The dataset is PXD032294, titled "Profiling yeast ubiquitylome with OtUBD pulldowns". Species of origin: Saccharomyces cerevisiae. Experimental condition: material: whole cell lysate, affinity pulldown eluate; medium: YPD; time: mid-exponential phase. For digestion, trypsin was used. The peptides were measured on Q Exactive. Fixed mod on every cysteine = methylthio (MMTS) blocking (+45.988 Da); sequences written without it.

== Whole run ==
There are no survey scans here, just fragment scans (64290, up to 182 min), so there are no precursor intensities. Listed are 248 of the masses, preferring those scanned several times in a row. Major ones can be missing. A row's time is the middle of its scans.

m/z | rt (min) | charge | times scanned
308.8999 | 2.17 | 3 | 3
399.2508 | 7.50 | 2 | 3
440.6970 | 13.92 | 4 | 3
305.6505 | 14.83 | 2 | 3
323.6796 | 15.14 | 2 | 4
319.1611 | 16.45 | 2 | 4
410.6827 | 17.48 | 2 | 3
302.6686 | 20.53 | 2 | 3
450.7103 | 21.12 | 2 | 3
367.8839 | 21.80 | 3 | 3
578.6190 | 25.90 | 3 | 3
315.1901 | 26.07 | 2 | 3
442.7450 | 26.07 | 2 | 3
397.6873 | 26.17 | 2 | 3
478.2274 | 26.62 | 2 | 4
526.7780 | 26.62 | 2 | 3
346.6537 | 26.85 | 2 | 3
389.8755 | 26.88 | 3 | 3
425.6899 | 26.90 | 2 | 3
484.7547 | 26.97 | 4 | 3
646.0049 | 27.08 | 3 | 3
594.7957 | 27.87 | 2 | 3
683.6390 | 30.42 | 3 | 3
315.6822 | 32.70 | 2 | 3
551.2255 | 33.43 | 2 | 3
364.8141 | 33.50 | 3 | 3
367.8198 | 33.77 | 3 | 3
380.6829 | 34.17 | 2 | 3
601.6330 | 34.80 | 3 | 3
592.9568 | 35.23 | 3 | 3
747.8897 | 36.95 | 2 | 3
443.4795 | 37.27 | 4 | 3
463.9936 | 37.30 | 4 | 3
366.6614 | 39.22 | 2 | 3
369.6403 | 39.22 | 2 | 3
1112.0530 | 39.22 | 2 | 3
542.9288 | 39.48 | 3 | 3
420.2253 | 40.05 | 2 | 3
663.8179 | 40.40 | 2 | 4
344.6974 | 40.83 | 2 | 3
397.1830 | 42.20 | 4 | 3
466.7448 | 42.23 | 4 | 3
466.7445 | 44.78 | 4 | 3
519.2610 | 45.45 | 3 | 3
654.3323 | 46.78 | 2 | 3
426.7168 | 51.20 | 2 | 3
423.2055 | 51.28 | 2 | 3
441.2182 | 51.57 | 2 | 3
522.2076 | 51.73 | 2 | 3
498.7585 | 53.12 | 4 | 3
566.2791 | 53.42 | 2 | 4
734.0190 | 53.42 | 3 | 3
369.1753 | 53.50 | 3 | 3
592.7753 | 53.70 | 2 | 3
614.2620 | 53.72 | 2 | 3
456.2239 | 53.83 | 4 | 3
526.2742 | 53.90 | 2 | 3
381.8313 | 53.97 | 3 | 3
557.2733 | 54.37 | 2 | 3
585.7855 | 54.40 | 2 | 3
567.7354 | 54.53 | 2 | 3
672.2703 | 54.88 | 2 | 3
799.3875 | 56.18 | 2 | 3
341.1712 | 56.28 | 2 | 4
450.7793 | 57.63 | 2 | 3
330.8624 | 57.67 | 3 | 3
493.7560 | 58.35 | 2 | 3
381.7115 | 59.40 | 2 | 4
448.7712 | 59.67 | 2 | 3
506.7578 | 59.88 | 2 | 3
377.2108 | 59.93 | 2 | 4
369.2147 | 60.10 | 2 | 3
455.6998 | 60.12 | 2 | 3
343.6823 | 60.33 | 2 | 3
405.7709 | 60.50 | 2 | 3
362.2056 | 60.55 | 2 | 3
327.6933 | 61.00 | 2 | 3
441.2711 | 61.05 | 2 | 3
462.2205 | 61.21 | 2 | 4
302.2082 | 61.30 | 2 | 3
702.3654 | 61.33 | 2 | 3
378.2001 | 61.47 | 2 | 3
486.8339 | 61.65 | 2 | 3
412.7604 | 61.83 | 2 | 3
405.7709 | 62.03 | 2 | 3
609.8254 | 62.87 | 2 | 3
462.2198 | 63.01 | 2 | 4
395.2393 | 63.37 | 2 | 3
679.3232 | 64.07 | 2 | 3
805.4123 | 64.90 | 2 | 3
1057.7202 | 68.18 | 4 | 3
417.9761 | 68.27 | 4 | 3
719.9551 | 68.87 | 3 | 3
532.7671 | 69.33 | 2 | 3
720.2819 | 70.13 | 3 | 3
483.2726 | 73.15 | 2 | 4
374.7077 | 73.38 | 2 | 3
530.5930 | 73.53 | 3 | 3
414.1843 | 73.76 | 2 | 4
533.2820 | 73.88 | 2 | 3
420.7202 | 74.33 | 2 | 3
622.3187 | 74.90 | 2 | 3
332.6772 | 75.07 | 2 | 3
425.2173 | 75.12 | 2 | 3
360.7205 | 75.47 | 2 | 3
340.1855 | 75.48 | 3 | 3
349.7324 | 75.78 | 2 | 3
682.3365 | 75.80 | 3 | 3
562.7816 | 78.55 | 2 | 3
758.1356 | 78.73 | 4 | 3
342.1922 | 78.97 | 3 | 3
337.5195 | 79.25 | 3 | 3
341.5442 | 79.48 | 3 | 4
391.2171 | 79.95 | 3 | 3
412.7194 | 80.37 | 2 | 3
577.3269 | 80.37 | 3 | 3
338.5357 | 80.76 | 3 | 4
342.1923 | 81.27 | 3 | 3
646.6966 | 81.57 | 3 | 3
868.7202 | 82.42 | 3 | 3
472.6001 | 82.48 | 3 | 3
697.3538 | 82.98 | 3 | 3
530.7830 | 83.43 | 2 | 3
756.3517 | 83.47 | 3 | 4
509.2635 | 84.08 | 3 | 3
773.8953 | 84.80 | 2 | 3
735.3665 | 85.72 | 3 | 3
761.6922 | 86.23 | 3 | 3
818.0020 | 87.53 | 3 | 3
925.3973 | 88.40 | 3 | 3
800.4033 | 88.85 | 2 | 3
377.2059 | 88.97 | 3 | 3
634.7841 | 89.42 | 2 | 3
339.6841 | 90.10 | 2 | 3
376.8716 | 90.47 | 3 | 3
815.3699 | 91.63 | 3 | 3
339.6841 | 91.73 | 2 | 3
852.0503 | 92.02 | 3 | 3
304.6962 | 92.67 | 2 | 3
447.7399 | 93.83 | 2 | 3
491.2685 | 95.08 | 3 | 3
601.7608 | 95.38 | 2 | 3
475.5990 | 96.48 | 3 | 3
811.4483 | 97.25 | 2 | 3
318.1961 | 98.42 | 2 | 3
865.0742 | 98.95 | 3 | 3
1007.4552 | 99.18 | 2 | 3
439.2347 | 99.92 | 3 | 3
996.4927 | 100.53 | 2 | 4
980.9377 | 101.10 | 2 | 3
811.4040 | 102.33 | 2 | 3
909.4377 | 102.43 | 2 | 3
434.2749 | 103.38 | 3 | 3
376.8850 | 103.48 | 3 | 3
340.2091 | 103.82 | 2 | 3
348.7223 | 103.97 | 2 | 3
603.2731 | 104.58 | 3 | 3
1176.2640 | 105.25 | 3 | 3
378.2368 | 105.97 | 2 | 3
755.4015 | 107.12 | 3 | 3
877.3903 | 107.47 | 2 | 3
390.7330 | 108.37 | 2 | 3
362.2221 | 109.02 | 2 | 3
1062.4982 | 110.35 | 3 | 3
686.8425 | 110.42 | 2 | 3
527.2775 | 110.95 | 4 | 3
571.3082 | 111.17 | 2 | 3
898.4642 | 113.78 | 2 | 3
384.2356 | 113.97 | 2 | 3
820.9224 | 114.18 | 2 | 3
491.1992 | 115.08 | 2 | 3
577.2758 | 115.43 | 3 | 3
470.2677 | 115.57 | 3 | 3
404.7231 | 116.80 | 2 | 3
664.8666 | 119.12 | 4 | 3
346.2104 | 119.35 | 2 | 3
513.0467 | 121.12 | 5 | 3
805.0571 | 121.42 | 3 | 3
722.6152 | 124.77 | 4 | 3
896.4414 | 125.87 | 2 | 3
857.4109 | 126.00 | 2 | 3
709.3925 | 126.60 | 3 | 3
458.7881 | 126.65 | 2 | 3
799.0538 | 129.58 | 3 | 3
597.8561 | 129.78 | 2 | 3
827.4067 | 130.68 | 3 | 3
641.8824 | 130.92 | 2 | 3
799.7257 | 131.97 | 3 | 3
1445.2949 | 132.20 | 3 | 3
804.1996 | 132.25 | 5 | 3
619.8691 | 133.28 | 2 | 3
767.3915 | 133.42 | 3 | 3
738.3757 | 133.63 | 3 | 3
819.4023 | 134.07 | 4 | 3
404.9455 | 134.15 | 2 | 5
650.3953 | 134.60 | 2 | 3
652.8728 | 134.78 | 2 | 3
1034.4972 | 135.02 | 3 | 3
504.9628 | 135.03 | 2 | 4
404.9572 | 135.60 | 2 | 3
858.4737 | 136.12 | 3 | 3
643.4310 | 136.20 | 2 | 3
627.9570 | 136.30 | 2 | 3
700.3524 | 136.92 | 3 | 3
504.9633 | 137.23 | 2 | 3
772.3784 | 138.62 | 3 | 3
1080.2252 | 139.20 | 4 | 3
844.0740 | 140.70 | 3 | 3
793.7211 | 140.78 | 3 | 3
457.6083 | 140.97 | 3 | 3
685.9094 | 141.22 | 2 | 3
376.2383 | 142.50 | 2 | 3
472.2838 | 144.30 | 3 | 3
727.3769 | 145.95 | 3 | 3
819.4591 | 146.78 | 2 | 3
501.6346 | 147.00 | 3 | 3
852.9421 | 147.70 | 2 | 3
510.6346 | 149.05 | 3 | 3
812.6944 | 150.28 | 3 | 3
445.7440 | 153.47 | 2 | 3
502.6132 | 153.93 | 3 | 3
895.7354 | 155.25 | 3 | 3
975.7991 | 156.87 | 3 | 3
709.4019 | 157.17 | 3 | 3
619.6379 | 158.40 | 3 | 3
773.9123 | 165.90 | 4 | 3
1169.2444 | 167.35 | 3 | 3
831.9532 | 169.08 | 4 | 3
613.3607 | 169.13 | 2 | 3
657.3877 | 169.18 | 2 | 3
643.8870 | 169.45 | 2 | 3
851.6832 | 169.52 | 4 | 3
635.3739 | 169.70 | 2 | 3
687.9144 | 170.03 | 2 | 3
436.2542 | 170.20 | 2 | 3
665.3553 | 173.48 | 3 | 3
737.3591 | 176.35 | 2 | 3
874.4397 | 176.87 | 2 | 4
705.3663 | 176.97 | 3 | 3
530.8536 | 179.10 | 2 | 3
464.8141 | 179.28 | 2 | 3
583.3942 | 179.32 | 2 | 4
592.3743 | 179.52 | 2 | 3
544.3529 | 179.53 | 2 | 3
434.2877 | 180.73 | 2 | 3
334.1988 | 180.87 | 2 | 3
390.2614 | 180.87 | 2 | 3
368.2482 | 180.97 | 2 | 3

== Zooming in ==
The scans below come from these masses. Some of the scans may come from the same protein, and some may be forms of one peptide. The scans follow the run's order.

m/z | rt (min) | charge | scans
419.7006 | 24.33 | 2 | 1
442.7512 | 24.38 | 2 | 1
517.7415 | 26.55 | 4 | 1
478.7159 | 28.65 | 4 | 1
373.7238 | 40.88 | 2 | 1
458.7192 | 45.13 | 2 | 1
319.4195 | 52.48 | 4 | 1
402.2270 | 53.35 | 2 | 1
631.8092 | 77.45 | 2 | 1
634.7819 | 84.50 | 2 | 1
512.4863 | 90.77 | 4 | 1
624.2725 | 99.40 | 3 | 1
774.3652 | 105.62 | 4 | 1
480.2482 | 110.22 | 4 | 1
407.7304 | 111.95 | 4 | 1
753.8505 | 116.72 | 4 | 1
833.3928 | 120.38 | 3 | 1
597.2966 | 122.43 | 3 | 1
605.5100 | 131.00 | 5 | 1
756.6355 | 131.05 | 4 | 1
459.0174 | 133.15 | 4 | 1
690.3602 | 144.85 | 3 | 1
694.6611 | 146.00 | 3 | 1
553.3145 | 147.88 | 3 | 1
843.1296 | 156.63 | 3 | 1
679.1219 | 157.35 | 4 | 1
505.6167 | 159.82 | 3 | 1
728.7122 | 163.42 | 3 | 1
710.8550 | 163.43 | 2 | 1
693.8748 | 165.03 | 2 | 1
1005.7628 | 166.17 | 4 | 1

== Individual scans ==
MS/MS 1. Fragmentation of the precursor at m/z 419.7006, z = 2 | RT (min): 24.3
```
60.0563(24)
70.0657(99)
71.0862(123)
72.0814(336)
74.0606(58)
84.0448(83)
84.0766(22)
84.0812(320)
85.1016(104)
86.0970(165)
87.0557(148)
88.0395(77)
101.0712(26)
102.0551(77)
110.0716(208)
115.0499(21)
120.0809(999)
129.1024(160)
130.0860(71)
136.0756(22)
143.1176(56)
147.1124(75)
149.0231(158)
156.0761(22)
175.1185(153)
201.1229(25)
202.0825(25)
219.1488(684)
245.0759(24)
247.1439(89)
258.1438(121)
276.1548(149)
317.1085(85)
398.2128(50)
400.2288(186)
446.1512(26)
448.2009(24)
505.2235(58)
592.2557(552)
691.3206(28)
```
Fragment annotation: 147.1124: y1 +K, 276.1548: y2 +E, 448.2009: y4 +GD, 505.2235: y5 +G, 592.2557: y6 +S, 691.3206: y7 +V, 247.1439: b2 +FV, 129.1024: y1-H2O, 130.0860: y1-NH3, 258.1438: y2-H2O, 219.1488: a2, 87.0557: internal GG-CO, 115.0499: internal GG, 202.0825: internal SGG, 245.0759: internal DE, 317.1085: internal SGGD, 72.0814: V immonium, 84.0448: E-H2O immonium, 84.0812: K-NH3 immonium, 88.0395: D immonium, 102.0551: E immonium, 120.0809: F immonium
First choice: FVSGGDEK
Chance of being right: 0.99
Runners-up: none close
Protein: Elongator complex protein 2 (ELP2, P42935)

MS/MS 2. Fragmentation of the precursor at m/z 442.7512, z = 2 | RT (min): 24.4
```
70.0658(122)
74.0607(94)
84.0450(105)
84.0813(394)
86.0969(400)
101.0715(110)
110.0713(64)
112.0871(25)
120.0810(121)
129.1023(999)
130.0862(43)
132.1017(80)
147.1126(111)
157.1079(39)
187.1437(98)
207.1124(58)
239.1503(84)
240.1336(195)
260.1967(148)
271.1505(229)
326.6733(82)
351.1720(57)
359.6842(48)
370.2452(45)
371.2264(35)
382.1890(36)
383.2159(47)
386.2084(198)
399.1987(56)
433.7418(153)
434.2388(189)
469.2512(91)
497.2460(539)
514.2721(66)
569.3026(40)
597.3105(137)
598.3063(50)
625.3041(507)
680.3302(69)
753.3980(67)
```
Fragment annotation: 132.1017: y1 +I, 260.1967: y2 +K, 271.1505: b2 +RN, 497.2460: b4 +PE, 625.3041: b5 +Q, 753.3980: b6 +K, 370.2452: y3-H2O, 371.2264: y3-NH3, 469.2512: a4, 597.3105: a5, 433.7418: p-H2O++, 434.2388: p-NH3++, 70.0658: P immonium, 84.0450: E-H2O immonium, 84.0813: K-NH3 immonium, 86.0969: L/I immonium, 101.0715: Q immonium, 112.0871: R-NH3 immonium
First choice: RNPEQKI
Chance of being right: 0.95
Runners-up: none close
Protein: Lanosterol 14-alpha demethylase CYP51 (ERG11, P10614)

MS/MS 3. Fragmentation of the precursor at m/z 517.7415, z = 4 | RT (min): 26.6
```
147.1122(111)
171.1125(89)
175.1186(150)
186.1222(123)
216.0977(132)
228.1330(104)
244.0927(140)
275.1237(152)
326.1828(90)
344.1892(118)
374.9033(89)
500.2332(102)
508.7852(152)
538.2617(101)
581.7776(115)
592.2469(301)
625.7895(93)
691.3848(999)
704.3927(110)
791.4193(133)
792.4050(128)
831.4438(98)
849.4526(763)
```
Fragment annotation: 175.1186: y1 +R, 538.2617: y9++, 581.7776: y10++ +S, 275.1237: b2 +HH, 592.2469: b5 +TSE
First choice: HHTSELNSSTSEPDSQRR
Chance of being right: 0.90
Runners-up: none close
Protein: Iron transporter FTH1 (FTH1, P38310)

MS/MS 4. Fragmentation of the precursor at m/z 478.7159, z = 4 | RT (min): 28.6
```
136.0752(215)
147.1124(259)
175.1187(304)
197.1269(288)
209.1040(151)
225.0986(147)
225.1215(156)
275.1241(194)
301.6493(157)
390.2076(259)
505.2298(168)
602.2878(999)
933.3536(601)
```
Fragment annotation: 175.1187: y1 +R, 390.2076: y3 +SQ, 505.2298: y4 +D, 602.2878: y5 +P, 301.6493: y5++, 275.1241: b2 +HH
First choice: HHTSELNSSTSEPDSQR
Chance of being right: 0.90
Runners-up: none close
Protein: Iron transporter FTH1 (FTH1, P38310)

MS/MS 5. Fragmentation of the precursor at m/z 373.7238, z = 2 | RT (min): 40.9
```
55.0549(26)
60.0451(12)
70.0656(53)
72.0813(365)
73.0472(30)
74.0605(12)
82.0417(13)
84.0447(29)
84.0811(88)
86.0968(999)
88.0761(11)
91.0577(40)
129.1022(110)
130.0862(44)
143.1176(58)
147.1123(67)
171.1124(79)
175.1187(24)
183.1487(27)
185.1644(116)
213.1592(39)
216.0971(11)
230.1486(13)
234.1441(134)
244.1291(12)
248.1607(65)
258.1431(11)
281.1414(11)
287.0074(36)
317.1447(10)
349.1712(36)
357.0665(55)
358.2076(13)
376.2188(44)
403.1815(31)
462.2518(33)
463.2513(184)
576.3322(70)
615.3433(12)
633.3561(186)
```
Fragment annotation: 147.1123: y1 +K, 248.1607: y2 +T, 376.2188: y4 +GA, 463.2513: y5 +S, 576.3322: y6 +I, 633.3561: y7 +G, 171.1124: b2 +LG, 129.1022: y1-H2O, 130.0862: y1-NH3, 230.1486: y2-H2O, 358.2076: y4-H2O, 615.3433: y7-H2O, 143.1176: a2, 216.0971: internal SGA, 258.1431: internal GIS, 317.1447: internal SGAT, 60.0451: S immonium, 74.0605: T immonium, 84.0811: K-NH3 immonium, 86.0968: L/I immonium
First choice: LGISGATK
Chance of being right: 0.99
Runners-up: none close
Protein: Elongator complex protein 2 (ELP2, P42935)

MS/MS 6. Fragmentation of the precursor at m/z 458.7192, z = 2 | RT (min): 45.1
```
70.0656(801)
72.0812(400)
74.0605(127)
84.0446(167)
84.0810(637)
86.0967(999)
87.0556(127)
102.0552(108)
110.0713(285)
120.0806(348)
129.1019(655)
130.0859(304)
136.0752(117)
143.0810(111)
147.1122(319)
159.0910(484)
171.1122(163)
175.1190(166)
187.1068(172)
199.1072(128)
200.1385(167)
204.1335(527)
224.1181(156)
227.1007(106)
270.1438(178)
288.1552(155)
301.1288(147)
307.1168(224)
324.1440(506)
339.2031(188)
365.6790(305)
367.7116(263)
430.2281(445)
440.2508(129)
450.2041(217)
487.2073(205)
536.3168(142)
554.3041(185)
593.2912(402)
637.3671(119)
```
Fragment annotation: 147.1122: y1 +K, 204.1335: y2 +G, 430.2281: y4 +PE, 593.2912: y5 +Y, 365.6790: y6++ +H, 324.1440: b2 +WH, 487.2073: b3 +Y, 129.1019: y1-H2O, 130.0859: y1-NH3, 187.1068: y2-NH3, 450.2041: p-NH3++, 199.1072: internal PE-CO, 227.1007: internal PE, 301.1288: internal HY, 70.0656: P immonium, 84.0446: E-H2O immonium, 84.0810: K-NH3 immonium, 102.0552: E immonium, 110.0713: H immonium, 136.0752: Y immonium, 159.0910: W immonium
First choice: WHYPEGK
Chance of being right: 0.99
Runners-up: none close
Protein: Lanosterol 14-alpha demethylase CYP51 (ERG11, P10614)

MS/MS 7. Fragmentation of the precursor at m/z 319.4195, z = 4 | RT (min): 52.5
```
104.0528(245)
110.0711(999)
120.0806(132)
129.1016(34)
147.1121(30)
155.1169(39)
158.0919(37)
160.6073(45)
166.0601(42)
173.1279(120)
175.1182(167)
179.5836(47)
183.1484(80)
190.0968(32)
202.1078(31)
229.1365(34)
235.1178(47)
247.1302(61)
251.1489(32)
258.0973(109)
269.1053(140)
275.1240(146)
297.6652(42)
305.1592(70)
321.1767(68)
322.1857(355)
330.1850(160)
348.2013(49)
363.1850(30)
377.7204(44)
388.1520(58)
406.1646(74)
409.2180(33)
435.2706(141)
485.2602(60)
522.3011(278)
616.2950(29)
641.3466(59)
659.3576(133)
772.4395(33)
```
Fragment annotation: 175.1182: y1 +R, 322.1857: y2 +F, 435.2706: y3 +L, 522.3011: y4 +S, 659.3576: y5 +H, 330.1850: y5++, 772.4395: y6 +L, 269.1053: b2 +MH, 406.1646: b3 +H, 616.2950: b5 +PL, 158.0919: y1-NH3, 305.1592: y2-NH3, 641.3466: y5-H2O, 321.1767: y5-H2O++, 377.7204: y6-H2O++, 388.1520: b3-H2O, 235.1178: internal HP, 247.1302: internal HH-CO, 251.1489: internal LH, 275.1240: internal HH, 348.2013: internal HPL, 485.2602: internal HHPL, 104.0528: M immonium, 110.0711: H immonium, 120.0806: F immonium
First choice: MHHPLHSLFR
Chance of being right: 0.99
Runners-up: none close
Protein: Lanosterol 14-alpha demethylase CYP51 (ERG11, P10614)

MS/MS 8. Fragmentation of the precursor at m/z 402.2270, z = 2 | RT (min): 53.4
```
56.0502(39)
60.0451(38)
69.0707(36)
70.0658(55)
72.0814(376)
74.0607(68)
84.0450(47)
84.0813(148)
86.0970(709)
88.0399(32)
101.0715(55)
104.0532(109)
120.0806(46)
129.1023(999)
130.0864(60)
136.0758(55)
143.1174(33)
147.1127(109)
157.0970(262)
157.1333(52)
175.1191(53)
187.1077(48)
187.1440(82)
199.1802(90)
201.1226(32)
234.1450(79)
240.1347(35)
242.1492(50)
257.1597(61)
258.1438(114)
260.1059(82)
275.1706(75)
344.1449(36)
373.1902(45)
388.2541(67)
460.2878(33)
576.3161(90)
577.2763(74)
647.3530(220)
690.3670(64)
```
Fragment annotation: 147.1127: y1 +K, 275.1706: y2 +Q, 388.2541: y3 +L, 576.3161: y5 +GM, 647.3530: y6 +A, 157.0970: b2 +GV, 130.0864: y1-NH3, 257.1597: y2-H2O, 258.1438: y2-NH3, 129.1023: a2, 242.1492: internal LQ, 260.1059: internal AGM, 373.1902: internal MLQ, 72.0814: V immonium, 84.0450: Q-NH3 immonium, 84.0813: K-NH3 immonium, 86.0970: L/I immonium, 101.0715: Q immonium, 104.0532: M immonium
First choice: GVAGMLQK
Chance of being right: 0.99
Runners-up: none close
Protein: Elongator complex protein 2 (ELP2, P42935)

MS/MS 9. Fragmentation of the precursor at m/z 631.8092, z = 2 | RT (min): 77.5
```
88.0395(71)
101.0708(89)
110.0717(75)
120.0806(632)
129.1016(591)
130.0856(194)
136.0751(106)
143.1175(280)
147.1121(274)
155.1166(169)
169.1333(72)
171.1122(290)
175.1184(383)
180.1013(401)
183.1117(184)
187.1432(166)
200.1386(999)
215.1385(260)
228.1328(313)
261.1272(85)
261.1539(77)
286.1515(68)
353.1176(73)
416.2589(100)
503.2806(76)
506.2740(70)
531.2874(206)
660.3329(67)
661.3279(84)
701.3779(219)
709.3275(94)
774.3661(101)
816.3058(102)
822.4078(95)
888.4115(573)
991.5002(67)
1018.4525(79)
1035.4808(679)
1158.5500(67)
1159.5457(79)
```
Fragment annotation: 175.1184: y1 +R, 416.2589: y3 +IQ, 531.2874: y4 +D, 660.3329: y5 +E, 774.3661: y6 +N, 888.4115: y7 +N, 1035.4808: y8 +F, 228.1328: b2 +NL, 286.1515: y2-NH3, 1018.4525: y8-NH3, 200.1386: a2, 88.0395: D immonium, 101.0708: Q immonium, 120.0806: F immonium
First choice: NLFNNEDIQR
Chance of being right: 0.99
Runners-up: none close
Protein: Vacuolar protein-sorting-associated protein 25 (VPS25, P47142)

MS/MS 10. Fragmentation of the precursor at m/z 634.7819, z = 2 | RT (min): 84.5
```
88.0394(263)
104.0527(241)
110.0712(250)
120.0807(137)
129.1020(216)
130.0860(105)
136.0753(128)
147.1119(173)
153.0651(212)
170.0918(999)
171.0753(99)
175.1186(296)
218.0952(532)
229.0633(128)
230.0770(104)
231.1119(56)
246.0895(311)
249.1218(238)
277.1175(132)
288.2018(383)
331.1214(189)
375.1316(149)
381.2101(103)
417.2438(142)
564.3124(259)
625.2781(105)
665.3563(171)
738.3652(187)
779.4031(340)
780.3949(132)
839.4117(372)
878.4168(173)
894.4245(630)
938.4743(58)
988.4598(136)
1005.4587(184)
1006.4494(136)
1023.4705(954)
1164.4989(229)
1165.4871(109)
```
Fragment annotation: 175.1186: y1 +R, 288.2018: y2 +L, 417.2438: y3 +E, 564.3124: y4 +F, 665.3563: y5 +T, 779.4031: y6 +N, 894.4245: y7 +D, 1023.4705: y8 +E, 246.0895: b2 +NM, 375.1316: b3 +E, 1005.4587: y8-H2O, 1006.4494: y8-NH3, 229.0633: b2-NH3, 218.0952: a2, 230.0770: internal DN, 231.1119: internal TF-H2O, 249.1218: internal TF, 277.1175: internal FE, 331.1214: internal DNT, 88.0394: D immonium, 104.0527: M immonium, 120.0807: F immonium
First choice: NMEDNTFELR
Chance of being right: 0.99
Runners-up: none close
Protein: Elongator complex protein 2 (ELP2, P42935)

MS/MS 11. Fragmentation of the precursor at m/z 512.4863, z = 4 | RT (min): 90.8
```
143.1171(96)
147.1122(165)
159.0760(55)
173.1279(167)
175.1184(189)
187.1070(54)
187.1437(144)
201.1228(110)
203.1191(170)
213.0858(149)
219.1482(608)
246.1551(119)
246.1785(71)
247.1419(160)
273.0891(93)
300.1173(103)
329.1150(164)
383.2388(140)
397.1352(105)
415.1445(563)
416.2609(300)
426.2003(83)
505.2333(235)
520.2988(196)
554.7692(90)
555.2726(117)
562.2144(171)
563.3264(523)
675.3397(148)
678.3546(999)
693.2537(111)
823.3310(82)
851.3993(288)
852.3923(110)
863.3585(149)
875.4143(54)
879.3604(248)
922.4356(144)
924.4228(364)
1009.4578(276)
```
Fragment annotation: 147.1122: y1 +K, 246.1785: y2 +V, 383.2388: y3 +H, 520.2988: y4 +H, 851.3993: y7 +SED, 426.2003: y7++, 922.4356: y8 +A, 1009.4578: y9 +S, 505.2333: y9++, 554.7692: y10++ +V, 247.1419: b2 +FV, 219.1482: a2, 300.1173: internal PDS, 415.1445: internal PDSD, 562.2144: internal PDSDF, 693.2537: internal PDSDFM, 555.2726: y10++ 13C
First choice: FVPDSDFMVSASEDHHVK
Chance of being right: 0.99
Runners-up: none close
Protein: Elongator complex protein 2 (ELP2, P42935)

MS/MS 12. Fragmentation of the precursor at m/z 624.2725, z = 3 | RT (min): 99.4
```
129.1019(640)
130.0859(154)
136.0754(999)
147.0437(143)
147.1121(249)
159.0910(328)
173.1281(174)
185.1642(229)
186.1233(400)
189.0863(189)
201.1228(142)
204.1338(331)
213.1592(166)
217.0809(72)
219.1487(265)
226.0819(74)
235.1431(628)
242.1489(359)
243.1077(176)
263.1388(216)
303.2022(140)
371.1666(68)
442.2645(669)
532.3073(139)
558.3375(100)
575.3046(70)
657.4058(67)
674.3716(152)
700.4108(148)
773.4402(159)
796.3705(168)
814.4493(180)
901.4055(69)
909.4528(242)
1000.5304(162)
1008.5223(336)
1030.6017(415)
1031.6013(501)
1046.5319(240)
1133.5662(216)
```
Fragment annotation: nothing assigned
First choice: unassigned

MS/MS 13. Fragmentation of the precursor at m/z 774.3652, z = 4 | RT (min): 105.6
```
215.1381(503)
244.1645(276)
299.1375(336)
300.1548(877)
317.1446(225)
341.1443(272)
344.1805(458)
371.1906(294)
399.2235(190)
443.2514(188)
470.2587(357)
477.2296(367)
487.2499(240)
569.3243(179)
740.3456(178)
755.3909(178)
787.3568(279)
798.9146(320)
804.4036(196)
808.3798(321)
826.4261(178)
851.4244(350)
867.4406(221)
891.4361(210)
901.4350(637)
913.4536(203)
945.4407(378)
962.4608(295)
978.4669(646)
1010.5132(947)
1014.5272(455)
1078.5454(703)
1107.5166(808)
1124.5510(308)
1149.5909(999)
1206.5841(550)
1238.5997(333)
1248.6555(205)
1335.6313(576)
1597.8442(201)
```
Fragment annotation: 755.3909: y6, 826.4261: y7 +A, 913.4536: y8 +S, 1010.5132: y9 +P, 1124.5510: y10 +N, 1238.5997: y11 +N, 901.4350: b9, 1014.5272: b10 +I, 1107.5166: y10-NH3, 341.1443: internal PGAD
First choice: VKPGADEGFIYYDNTWNNPSATDTYKK
Chance of being right: 0.90
Runners-up: none close
Protein: Peroxisomal membrane protein PEX31 (PEX31, P53203)
Probable second peptide in the scan: VAEVAVQNFITNDK (2+, m/z 774.41): 300.1548: b3, 399.2235: b4, 470.2587: b5, 477.2296: y4, 569.3243: b6, 851.4244: y7, 1078.5454: y9, 1149.5909: y10, 1248.6555: y11

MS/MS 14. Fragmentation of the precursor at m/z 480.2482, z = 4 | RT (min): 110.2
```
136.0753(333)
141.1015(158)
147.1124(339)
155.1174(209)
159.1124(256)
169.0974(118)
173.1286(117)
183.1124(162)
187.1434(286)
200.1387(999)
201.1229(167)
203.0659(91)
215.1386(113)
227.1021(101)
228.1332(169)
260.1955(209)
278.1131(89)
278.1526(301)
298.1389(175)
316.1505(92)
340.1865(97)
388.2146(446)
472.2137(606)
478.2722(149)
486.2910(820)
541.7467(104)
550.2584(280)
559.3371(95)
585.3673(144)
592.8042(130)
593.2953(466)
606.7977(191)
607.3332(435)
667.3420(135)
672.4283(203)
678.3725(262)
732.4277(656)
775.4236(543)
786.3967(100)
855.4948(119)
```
Fragment annotation: 147.1124: y1 +K, 278.1526: y2 +M, 478.2722: y4 +SL, 593.2953: y5 +D, 667.3420: y11++, 472.2137: b4, 550.2584: b9++, 606.7977: b10++ +L, 541.7467: b9-NH3++, 298.1389: internal IDS-H2O, 316.1505: internal IDS
First choice: KNNDIQDRDLIDSLMK
Chance of being right: 0.99
Runners-up: none close
Protein: Lanosterol 14-alpha demethylase CYP51 (ERG11, P10614)

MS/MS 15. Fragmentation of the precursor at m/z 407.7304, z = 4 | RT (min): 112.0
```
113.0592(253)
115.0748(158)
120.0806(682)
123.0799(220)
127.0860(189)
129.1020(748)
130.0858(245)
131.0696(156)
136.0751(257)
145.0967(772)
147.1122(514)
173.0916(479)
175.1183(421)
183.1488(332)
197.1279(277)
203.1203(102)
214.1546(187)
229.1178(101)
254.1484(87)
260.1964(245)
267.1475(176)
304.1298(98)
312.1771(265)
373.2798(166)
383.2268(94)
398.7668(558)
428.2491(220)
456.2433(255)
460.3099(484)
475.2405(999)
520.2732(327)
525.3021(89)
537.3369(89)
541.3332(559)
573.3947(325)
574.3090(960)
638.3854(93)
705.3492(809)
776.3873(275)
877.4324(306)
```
Fragment annotation: 175.1183: y1 +R, 312.1771: y2 +H, 475.2405: y3 +Y, 574.3090: y4 +V, 705.3492: y5 +M, 776.3873: y6 +A, 877.4324: y7 +T, 541.3332: b5, 638.3854: b6 +P, 304.1298: internal TAM, 383.2268: internal APIT, 428.2491: internal KLDA, 136.0751: Y immonium
First choice: LKLDAPITAMVYHR
Chance of being right: 0.99
Runners-up: none close
Protein: U3 small nucleolar RNA-associated protein 21 (UTP21, Q06078)

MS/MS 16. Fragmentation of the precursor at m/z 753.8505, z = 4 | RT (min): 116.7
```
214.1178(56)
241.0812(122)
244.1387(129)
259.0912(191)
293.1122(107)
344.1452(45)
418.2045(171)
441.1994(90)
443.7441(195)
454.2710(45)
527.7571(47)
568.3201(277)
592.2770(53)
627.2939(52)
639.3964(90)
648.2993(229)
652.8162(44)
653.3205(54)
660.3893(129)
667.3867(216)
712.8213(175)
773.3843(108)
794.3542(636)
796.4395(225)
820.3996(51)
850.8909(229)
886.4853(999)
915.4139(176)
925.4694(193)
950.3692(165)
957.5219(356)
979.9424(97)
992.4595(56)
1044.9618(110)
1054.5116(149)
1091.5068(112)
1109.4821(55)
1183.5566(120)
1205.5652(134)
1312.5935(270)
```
Fragment annotation: 418.2045: y3 +QDR, 648.2993: y10++, 712.8213: y11++ +E, 794.3542: y12++ +Y, 850.8909: y13++ +I, 915.4139: y14++ +E, 979.9424: y15++ +E, 244.1387: b2 +SR, 454.2710: b4 +PL, 568.3201: b5 +N, 667.3867: b6 +V, 796.4395: b7 +E, 925.4694: b8 +E, 1054.5116: b9 +E, 527.7571: b9++, 1183.5566: b10 +E, 592.2770: b10++, 1312.5935: b11 +E, 214.1178: internal NV, 241.0812: internal EE-H2O, 259.0912: internal EE, 293.1122: internal YE
First choice: SRPLNVEEEEEIYEYSNELRDQDR
Chance of being right: 0.99
Runners-up: none close
Protein: Iron transporter FTH1 (FTH1, P38310)

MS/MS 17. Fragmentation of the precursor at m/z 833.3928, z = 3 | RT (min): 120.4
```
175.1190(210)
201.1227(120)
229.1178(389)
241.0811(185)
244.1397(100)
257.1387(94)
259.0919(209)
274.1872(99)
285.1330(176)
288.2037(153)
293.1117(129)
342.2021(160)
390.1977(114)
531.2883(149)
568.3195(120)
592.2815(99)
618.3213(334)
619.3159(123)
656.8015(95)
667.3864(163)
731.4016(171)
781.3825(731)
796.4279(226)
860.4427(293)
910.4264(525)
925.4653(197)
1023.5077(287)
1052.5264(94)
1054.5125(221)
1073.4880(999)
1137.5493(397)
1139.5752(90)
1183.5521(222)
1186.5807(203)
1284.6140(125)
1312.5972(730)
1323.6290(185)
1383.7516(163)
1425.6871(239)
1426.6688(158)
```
Relative to scan 16, the neutral mass is about 514.22 Da lighter. Recurring here: that scan's b5, b6, b7, b8, b9, b10, b10++ and b11.
Fragment annotation: 175.1190: y1 +R, 288.2037: y2 +L, 531.2883: y4 +NE, 618.3213: y5 +S, 781.3825: y6 +Y, 910.4264: y7 +E, 1073.4880: y8 +Y, 1186.5807: y9 +I, 244.1397: b2 +SR, 568.3195: b5 +PLN, 667.3864: b6 +V, 796.4279: b7 +E, 925.4653: b8 +E, 1054.5125: b9 +E, 1183.5521: b10 +E, 592.2815: b10++, 1312.5972: b11 +E, 656.8015: b11++, 1425.6871: b12 +I, 257.1387: y4-H2O++, 241.0811: internal EE-H2O, 259.0919: internal EE, 293.1117: internal YE
First choice: SRPLNVEEEEEIYEYSNELR
Chance of being right: 0.99
Runners-up: none close
Protein: Iron transporter FTH1 (FTH1, P38310)
Probable second peptide in the scan: VELWNYETQVEVR (2+, m/z 832.91): 229.1178: b2, 274.1872: y2, 342.2021: b3, 731.4016: y6, 860.4427: y7, 1023.5077: y8, 1137.5493: y9, 1323.6290: y10

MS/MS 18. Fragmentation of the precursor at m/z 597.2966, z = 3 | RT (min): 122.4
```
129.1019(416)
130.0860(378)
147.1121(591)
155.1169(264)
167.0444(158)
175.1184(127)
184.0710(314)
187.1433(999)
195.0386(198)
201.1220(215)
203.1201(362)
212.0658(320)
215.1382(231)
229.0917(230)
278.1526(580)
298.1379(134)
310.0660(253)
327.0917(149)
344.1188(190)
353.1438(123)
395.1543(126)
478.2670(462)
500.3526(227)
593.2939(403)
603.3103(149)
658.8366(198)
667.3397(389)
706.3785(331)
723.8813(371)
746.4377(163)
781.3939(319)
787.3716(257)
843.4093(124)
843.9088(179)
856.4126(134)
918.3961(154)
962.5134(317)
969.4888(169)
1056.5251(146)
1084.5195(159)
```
Relative to scan 14, the neutral mass is about 128.10 Da lighter. Shared peaks include that scan's y1, y2, y4, y5 and y11++. Shifted by that mass: scan 14's b4 to 344.1188 (b3 here).
Fragment annotation: 147.1121: y1 +K, 278.1526: y2 +M, 478.2670: y4 +SL, 593.2939: y5 +D, 706.3785: y6 +I, 603.3103: y10++, 667.3397: y11++ +Q, 723.8813: y12++ +I, 781.3939: y13++ +D, 229.0917: b2 +NN, 344.1188: b3 +D, 129.1019: y1-H2O, 130.0860: y1-NH3, 212.0658: b2-NH3, 327.0917: b3-NH3, 201.1220: internal SL
First choice: NNDIQDRDLIDSLMK
Chance of being right: 0.99
Runners-up: none close
Protein: Lanosterol 14-alpha demethylase CYP51 (ERG11, P10614)

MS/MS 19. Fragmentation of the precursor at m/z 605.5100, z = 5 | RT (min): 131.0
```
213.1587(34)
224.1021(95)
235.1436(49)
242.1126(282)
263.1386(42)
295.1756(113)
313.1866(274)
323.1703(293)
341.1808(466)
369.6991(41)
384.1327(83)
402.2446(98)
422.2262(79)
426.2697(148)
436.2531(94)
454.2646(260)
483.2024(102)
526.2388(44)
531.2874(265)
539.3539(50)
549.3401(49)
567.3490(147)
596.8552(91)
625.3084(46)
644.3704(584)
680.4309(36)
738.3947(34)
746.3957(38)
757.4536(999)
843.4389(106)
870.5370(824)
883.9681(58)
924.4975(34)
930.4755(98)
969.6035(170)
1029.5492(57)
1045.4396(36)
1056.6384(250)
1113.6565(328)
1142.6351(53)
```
Fragment annotation: 746.3957: y6, 843.4389: y7 +P, 422.2262: y7++, 930.4755: y8 +S, 1029.5492: y9 +V, 1142.6351: y10 +L, 883.9681: y16++, 384.1327: b3 +DMH, 483.2024: b4 +V, 1045.4396: b9
First choice: DMHVPNTSYVIPAGYHVLVSPGYTHLR
Chance of being right: 0.90
Runners-up: none close
Protein: Lanosterol 14-alpha demethylase CYP51 (ERG11, P10614)

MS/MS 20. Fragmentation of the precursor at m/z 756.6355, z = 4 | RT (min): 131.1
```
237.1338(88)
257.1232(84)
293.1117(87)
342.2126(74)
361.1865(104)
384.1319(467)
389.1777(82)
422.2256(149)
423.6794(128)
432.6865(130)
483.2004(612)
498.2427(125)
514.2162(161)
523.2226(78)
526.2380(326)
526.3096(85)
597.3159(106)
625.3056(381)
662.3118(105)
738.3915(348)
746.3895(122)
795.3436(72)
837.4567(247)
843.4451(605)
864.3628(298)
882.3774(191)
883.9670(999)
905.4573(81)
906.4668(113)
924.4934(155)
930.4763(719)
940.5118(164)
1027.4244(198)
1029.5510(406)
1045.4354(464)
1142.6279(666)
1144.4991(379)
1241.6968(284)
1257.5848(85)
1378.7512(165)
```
The same neutral mass as scan 19, in a different charge state and at about the same time. Shared peaks include scan 19's b9, y6, y7, y7++, y8, y9, y10 and y16++.
Fragment annotation: 526.3096: y4, 746.3895: y6 +GY, 843.4451: y7 +P, 422.2256: y7++, 930.4763: y8 +S, 1029.5510: y9 +V, 1142.6279: y10 +L, 1241.6968: y11 +V, 1378.7512: y12 +H, 883.9670: y16++, 940.5118: y17++ +I, 384.1319: b3 +DMH, 483.2004: b4 +V, 795.3436: b7 +PNT, 882.3774: b8 +S, 1045.4354: b9 +Y, 523.2226: b9++, 1144.4991: b10 +V, 1257.5848: b11 +I, 864.3628: b8-H2O, 432.6865: b8-H2O++, 1027.4244: b9-H2O, 514.2162: b9-H2O++, 237.1338: internal HV, 389.1777: internal PAGY, 526.2380: internal PAGYH, 625.3056: internal PAGYHV, 662.3118: internal PNTSYV
First choice: DMHVPNTSYVIPAGYHVLVSPGYTHLR
Chance of being right: 0.99
Runners-up: none close
Protein: Lanosterol 14-alpha demethylase CYP51 (ERG11, P10614)

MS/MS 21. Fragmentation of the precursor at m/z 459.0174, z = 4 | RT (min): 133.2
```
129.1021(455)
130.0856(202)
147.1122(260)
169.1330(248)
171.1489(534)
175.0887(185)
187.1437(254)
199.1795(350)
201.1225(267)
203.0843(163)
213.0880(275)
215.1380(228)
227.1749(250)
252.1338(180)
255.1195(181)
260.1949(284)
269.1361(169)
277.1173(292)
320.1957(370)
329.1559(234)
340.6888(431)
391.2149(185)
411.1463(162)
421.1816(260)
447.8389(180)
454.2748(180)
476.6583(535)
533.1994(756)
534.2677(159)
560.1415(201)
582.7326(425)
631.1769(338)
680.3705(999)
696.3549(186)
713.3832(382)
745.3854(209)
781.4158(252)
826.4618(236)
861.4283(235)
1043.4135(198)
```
Fragment annotation: 147.1122: y1 +K, 260.1949: y2 +I, 454.2748: y4 +GH, 680.3705: y6 +PE, 340.6888: y6++, 781.4158: y7 +T, 391.2149: y7++, 713.3832: b6, 826.4618: b7 +I, 129.1021: y1-H2O, 130.0856: y1-NH3, 696.3549: b6-NH3, 201.1225: a2, 421.1816: internal PEGH, 534.2677: internal PEGHI
First choice: DLKLENILLTPEGHIK
Chance of being right: 0.90
Runners-up: none close
Protein: Protein kinase C-like 1 (PKC1, P24583)

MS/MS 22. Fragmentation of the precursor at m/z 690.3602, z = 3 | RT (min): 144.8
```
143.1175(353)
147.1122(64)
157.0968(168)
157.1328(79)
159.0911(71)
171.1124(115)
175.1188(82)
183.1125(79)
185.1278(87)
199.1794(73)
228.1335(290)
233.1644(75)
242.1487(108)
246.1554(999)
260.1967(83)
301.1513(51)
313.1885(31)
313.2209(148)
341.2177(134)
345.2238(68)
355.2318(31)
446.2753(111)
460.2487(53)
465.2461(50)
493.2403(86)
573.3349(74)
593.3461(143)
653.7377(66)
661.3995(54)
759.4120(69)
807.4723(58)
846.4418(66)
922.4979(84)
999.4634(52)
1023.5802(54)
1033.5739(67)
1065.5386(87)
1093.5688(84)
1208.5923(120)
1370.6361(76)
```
Fragment annotation: nothing assigned
First choice: no peptide assigned

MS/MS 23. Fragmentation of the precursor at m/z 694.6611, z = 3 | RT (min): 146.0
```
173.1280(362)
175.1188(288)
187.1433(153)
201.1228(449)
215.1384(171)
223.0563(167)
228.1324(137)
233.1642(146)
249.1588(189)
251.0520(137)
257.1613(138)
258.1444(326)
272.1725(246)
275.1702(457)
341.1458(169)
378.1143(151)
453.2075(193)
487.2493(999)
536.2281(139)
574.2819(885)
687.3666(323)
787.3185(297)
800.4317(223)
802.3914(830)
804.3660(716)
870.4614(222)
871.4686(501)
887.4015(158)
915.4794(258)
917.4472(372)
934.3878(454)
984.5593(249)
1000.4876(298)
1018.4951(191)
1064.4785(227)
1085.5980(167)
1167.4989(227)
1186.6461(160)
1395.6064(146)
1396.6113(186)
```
Fragment annotation: 275.1702: y2 +QK, 487.2493: y4 +PD, 574.2819: y5 +S, 687.3666: y6 +I, 802.3914: y7 +D, 915.4794: y8 +L, 1064.4785: y9 +C, 804.3660: b7, 917.4472: b8 +I, 1018.4951: b9 +T, 1167.4989: b10 +C, 1395.6064: b12 +LD, 257.1613: y2-H2O, 258.1444: y2-NH3, 1000.4876: b9-H2O, 249.1588: a2, 173.1280: internal IS-CO, 187.1433: internal IT-CO, 201.1228: internal IS, 215.1384: internal IT, 223.0563: internal TC-CO, 251.0520: internal TC, 341.1458: internal PDQ, 378.1143: internal CLD, 1396.6113: b12 13C
First choice: LYGHGFEITCLDISPDQK
Chance of being right: 0.99
Runners-up: none close
Protein: Elongator complex protein 2 (ELP2, P42935)

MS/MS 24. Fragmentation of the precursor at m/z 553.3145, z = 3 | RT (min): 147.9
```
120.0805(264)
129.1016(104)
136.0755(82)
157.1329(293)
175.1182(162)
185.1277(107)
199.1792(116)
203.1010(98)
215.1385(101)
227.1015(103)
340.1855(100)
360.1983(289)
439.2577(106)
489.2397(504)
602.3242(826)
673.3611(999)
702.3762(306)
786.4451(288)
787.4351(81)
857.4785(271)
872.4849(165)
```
Fragment annotation: 175.1182: y1 +R, 360.1983: y3 +NA, 489.2397: y4 +E, 602.3242: y5 +I, 673.3611: y6 +A, 786.4451: y7 +L, 857.4785: y8 +A, 702.3762: b6, 872.4849: b8 +VA, 157.1329: internal AL-CO, 185.1277: internal AL, 227.1015: internal PE, 340.1855: internal PEI, 120.0805: F immonium
First choice: SKFPEIVALAIENAR
Chance of being right: 0.99
Runners-up: none close
Protein: U3 small nucleolar RNA-associated protein 21 (UTP21, Q06078)

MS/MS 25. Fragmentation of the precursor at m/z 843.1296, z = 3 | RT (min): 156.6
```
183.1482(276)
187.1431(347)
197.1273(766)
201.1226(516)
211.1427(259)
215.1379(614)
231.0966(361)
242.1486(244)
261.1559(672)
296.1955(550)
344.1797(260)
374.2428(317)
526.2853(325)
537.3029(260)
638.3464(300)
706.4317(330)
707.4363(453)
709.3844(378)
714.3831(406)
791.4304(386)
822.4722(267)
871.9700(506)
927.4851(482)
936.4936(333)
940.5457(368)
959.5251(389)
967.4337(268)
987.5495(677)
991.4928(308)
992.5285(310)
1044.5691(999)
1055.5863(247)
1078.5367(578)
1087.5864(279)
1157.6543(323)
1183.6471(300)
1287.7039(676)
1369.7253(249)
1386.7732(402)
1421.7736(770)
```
Fragment annotation: 261.1559: y2 +NK, 374.2428: y3 +L, 537.3029: y4 +Y, 638.3464: y5 +T, 709.3844: y6 +A, 822.4722: y7 +L, 959.5251: y8 +H, 1087.5864: y9 +Q, 1287.7039: y11 +SL, 1386.7732: y12 +V, 871.9700: y16++, 992.5285: y18++ +IQ, 215.1379: b2 +LT, 1183.6471: y10-NH3, 1369.7253: y12-NH3, 927.4851: y17-NH3++, 197.1273: b2-H2O, 296.1955: b3-H2O, 526.2853: b5-H2O, 187.1431: a2, 201.1226: internal TV, 231.0966: internal TE, 242.1486: internal IQ, 344.1797: internal TEI
First choice: LTVTEIQGGEIVSLQHLATYLNK
Chance of being right: 0.99
Runners-up: none close
Protein: U3 small nucleolar RNA-associated protein 21 (UTP21, Q06078)

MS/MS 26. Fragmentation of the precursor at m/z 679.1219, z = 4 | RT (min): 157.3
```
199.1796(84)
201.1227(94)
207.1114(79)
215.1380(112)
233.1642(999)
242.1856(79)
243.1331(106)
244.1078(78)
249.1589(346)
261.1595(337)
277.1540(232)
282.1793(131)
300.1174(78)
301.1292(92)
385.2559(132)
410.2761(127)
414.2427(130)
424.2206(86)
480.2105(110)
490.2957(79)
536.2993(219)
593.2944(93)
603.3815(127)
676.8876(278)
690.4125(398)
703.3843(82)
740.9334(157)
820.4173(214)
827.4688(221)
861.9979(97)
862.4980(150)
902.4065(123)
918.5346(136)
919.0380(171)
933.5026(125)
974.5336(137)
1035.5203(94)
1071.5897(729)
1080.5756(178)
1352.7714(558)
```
Fragment annotation: 490.2957: y4, 603.3815: y5 +L, 690.4125: y6 +S, 827.4688: y7 +H, 414.2427: y7++, 974.5336: y8 +F, 1071.5897: y9 +P, 536.2993: y9++, 1352.7714: y12 +PAL, 676.8876: y12++, 740.9334: y13++ +K, 861.9979: y15++ +EI, 918.5346: y16++ +L, 261.1595: b2 +IF, 233.1642: a2, 201.1227: internal SL, 215.1380: internal LT, 242.1856: internal IK, 243.1331: internal LE, 282.1793: internal PAL, 301.1292: internal NW, 410.2761: internal IKPA, 862.4980: y15++ 13C, 919.0380: y16++ 13C
First choice: IFSTENWLEIKPALPFHSLTITR
Chance of being right: 0.99
Runners-up: none close
Protein: Elongator complex protein 2 (ELP2, P42935)

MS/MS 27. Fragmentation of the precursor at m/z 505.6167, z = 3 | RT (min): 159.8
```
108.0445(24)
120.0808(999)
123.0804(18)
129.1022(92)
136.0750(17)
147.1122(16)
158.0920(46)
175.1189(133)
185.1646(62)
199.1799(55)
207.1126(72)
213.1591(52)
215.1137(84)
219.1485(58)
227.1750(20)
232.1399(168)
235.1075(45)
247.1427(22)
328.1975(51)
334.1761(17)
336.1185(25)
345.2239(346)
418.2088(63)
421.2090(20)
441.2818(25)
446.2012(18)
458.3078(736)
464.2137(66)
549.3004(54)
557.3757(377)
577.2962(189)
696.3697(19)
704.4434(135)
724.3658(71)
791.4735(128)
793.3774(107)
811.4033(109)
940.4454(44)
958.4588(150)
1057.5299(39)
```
Fragment annotation: 175.1189: y1 +R, 232.1399: y2 +G, 345.2239: y3 +L, 458.3078: y4 +L, 557.3757: y5 +V, 704.4434: y6 +F, 791.4735: y7 +S, 464.2137: b4, 577.2962: b5 +I, 724.3658: b6 +F, 811.4033: b7 +S, 958.4588: b8 +F, 1057.5299: b9 +V, 158.0920: y1-NH3, 215.1137: y2-NH3, 328.1975: y3-NH3, 441.2818: y4-NH3, 446.2012: b4-H2O, 940.4454: b8-H2O, 549.3004: a5, 696.3697: a6, 185.1646: internal VL-CO, 199.1799: internal LL-CO, 207.1126: internal FS-CO, 213.1591: internal VL, 219.1485: internal FV-CO, 227.1750: internal LL, 235.1075: internal FS, 247.1427: internal FV, 334.1761: internal SFV, 336.1185: internal YGD, 120.0808: F immonium, 136.0750: Y immonium
First choice: KYGDIFSFVLLGR
Chance of being right: 0.99
Runners-up: none close
Protein: Lanosterol 14-alpha demethylase CYP51 (ERG11, P10614)

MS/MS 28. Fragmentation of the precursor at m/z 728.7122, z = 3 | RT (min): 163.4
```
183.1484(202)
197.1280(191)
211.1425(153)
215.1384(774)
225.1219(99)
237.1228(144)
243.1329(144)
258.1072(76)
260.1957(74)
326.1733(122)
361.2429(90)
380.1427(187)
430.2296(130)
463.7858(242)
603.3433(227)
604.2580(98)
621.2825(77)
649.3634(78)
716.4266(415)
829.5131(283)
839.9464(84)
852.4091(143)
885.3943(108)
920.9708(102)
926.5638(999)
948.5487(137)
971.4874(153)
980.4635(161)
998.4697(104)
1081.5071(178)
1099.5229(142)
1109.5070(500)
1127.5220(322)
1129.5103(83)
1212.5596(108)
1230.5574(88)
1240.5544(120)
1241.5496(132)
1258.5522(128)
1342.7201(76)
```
Fragment annotation: 260.1957: y2 +IK, 361.2429: y3 +T, 603.3433: y5 +NQ, 716.4266: y6 +L, 829.5131: y7 +L, 926.5638: y8 +P, 463.7858: y8++, 920.9708: y15++, 243.1329: b2 +EL, 1127.5220: b9, 1258.5522: b10 +M, 225.1219: b2-H2O, 326.1733: b3-H2O, 604.2580: b5-H2O, 1109.5070: b9-H2O, 1240.5544: b10-H2O, 215.1384: a2, 1099.5229: a9, 1230.5574: a10, 183.1484: internal PL-CO, 211.1425: internal PL, 380.1427: internal TYD, 1241.5496: b10-H2O 13C
First choice: ELTYDLLQEMPLLNQTIK plus a sodium ion in place of a proton (+21.982 Da), site not determined
Chance of being right: 0.90
Runners-up: none close
Protein: Lanosterol 14-alpha demethylase CYP51 (ERG11, P10614)

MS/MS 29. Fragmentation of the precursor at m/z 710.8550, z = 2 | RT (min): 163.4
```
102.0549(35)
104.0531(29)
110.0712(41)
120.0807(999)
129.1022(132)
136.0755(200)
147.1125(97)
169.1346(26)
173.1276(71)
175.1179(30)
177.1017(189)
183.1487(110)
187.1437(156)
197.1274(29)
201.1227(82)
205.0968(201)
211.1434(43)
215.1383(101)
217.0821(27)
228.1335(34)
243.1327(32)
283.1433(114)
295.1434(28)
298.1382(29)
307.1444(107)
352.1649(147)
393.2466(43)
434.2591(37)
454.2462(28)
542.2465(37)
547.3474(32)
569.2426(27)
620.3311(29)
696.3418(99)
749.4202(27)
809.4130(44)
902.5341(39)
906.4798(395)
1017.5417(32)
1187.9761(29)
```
Fragment annotation: 147.1125: y1 +K, 434.2591: y4 +SLS, 547.3474: y5 +L, 696.3418: y6 +C, 906.4798: y8 +PL, 205.0968: b2 +GF, 352.1649: b3 +F, 129.1022: y1-H2O, 177.1017: a2, 173.1276: internal LS-CO, 183.1487: internal PL-CO, 201.1227: internal LS, 211.1434: internal PL, 295.1434: internal FF, 120.0807: F immonium, 136.0755: Y immonium
First choice: GFFYPLCLSLSK
Chance of being right: 0.99
Runners-up: none close
Protein: Elongator complex protein 2 (ELP2, P42935)

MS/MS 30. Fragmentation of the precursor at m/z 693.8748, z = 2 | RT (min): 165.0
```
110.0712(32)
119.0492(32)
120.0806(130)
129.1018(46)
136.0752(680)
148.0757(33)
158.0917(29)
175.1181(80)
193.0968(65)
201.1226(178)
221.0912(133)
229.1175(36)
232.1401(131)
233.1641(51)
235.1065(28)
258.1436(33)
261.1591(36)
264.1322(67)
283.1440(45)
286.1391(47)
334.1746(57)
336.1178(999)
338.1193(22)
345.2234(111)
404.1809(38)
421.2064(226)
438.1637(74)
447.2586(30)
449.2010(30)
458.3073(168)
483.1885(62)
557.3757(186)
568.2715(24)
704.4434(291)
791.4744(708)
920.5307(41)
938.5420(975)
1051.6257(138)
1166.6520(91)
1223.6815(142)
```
Compared with scan 27, the neutral mass is about 128.09 Da lighter. Shared peaks include scan 27's y1, y2, y3, y4, y5, y6 and y7. Moved by the same mass: scan 27's b4 to 336.1178 (b3 here), b5 to 449.2010 (b4 here).
Fragment annotation: 175.1181: y1 +R, 232.1401: y2 +G, 345.2234: y3 +L, 458.3073: y4 +L, 557.3757: y5 +V, 704.4434: y6 +F, 791.4744: y7 +S, 938.5420: y8 +F, 1051.6257: y9 +I, 1166.6520: y10 +D, 1223.6815: y11 +G, 221.0912: b2 +YG, 336.1178: b3 +D, 449.2010: b4 +I, 158.0917: y1-NH3, 920.5307: y8-H2O, 193.0968: a2, 421.2064: a4, 201.1226: internal DI-CO, 229.1175: internal DI, 233.1641: internal IF-CO, 235.1065: internal FS, 261.1591: internal IF, 286.1391: internal GDI, 334.1746: internal SFV, 447.2586: internal SFVL, 120.0806: F immonium, 136.0752: Y immonium
First choice: YGDIFSFVLLGR
Chance of being right: 0.99
Runners-up: none close
Protein: Lanosterol 14-alpha demethylase CYP51 (ERG11, P10614)

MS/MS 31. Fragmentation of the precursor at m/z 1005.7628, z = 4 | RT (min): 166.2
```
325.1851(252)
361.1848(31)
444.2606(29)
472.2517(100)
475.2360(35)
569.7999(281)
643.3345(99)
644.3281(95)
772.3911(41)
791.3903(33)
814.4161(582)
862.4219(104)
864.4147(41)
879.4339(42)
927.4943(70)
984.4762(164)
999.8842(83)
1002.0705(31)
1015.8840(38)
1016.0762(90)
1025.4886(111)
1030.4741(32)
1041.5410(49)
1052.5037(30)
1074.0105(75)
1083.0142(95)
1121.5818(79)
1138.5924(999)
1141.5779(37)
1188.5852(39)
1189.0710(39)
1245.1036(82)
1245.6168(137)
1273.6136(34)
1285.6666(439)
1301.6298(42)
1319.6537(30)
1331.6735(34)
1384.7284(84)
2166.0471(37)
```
Fragment annotation: 475.2360: y3 +HYR, 814.4161: y6 +PLE, 927.4943: y7 +L, 1041.5410: y8 +N, 1285.6666: y10 +FP, 643.3345: y10++, 1384.7284: y11 +V, 644.3281: b6, 791.3903: b7 +F, 862.4219: b8 +A, 1025.4886: b9 +Y, 1138.5924: b10 +L, 569.7999: b10++, 1301.6298: b11 +Y, 1083.0142: b19++, 1245.1036: b22++ +PIN, 879.4339: b23+++ +F, 1121.5818: y9-NH3, 1074.0105: b19-H2O++, 325.1851: internal PIN, 361.1848: internal NFV, 472.2517: internal PINF
First choice: AKLDTDFAYLYSDLDKGFTPINFVFPNLPLEHYR
Chance of being right: 0.90
Runners-up: none close
Protein: Lanosterol 14-alpha demethylase CYP51 (ERG11, P10614)

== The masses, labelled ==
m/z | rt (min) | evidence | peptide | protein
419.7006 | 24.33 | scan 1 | FVSGGDEK | ELP2
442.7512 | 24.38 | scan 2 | RNPEQKI | ERG11
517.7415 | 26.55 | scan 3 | HHTSELNSSTSEPDSQRR | FTH1
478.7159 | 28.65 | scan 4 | HHTSELNSSTSEPDSQR | FTH1
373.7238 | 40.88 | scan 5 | LGISGATK | ELP2
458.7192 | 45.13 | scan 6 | WHYPEGK | ERG11
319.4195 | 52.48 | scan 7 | MHHPLHSLFR | ERG11
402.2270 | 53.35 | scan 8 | GVAGMLQK | ELP2
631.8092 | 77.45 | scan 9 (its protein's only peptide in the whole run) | NLFNNEDIQR | VPS25 (rests on one peptide)
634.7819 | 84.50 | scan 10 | NMEDNTFELR | ELP2
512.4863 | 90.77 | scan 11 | FVPDSDFMVSASEDHHVK | ELP2
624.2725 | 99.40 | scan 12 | unknown | -
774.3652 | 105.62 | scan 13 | VKPGADEGFIYYDNTWNNPSATDTYKK | PEX31
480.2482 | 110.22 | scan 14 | KNNDIQDRDLIDSLMK | ERG11
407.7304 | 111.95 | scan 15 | LKLDAPITAMVYHR | UTP21
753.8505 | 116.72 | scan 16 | SRPLNVEEEEEIYEYSNELRDQDR | FTH1
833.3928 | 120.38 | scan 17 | SRPLNVEEEEEIYEYSNELR | FTH1
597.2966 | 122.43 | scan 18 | NNDIQDRDLIDSLMK | ERG11
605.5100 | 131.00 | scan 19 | DMHVPNTSYVIPAGYHVLVSPGYTHLR | ERG11
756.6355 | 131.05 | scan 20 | DMHVPNTSYVIPAGYHVLVSPGYTHLR | ERG11
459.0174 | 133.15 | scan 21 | DLKLENILLTPEGHIK | PKC1
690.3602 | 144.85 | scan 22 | unknown | -
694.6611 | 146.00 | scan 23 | LYGHGFEITCLDISPDQK | ELP2
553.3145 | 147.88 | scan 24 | SKFPEIVALAIENAR | UTP21
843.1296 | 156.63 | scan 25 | LTVTEIQGGEIVSLQHLATYLNK | UTP21
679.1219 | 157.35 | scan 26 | IFSTENWLEIKPALPFHSLTITR | ELP2
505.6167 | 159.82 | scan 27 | KYGDIFSFVLLGR | ERG11
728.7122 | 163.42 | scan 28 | ELTYDLLQEMPLLNQTIK + a sodium ion in place of a proton (+21.982 Da) (site open) | ERG11
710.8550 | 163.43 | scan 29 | GFFYPLCLSLSK | ELP2
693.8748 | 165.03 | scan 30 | YGDIFSFVLLGR | ERG11
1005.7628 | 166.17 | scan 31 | AKLDTDFAYLYSDLDKGFTPINFVFPNLPLEHYR | ERG11

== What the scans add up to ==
- Scans 1, 5, 8, 10, 11, 23, 26 and 29: 8 peptides of Elongator complex protein 2 (ELP2, P42935). These scans cover residues 67-84, 149-160, 379-386, 453-460, 470-477, 554-571, 589-611 and 636-645 of its 788 residues.
- Scans 2, 6, 7, 14, 18, 19, 20, 27, 28, 30 and 31: 10 peptides of Lanosterol 14-alpha demethylase CYP51 (ERG11, P10614). These scans cover residues 86-98, 219-252, 274-289, 354-371, 376-385, 390-416, 493-499 and 524-530 of its 530 residues.
- Scans 3, 4, 16 and 17: 4 peptides of Iron transporter FTH1 (FTH1, P38310). These scans cover residues 91-114 and 431-448 of its 465 residues.
- Scans 15, 24 and 25: 3 peptides of U3 small nucleolar RNA-associated protein 21 (UTP21, Q06078). These scans cover residues 157-179, 409-423 and 540-553 of its 939 residues.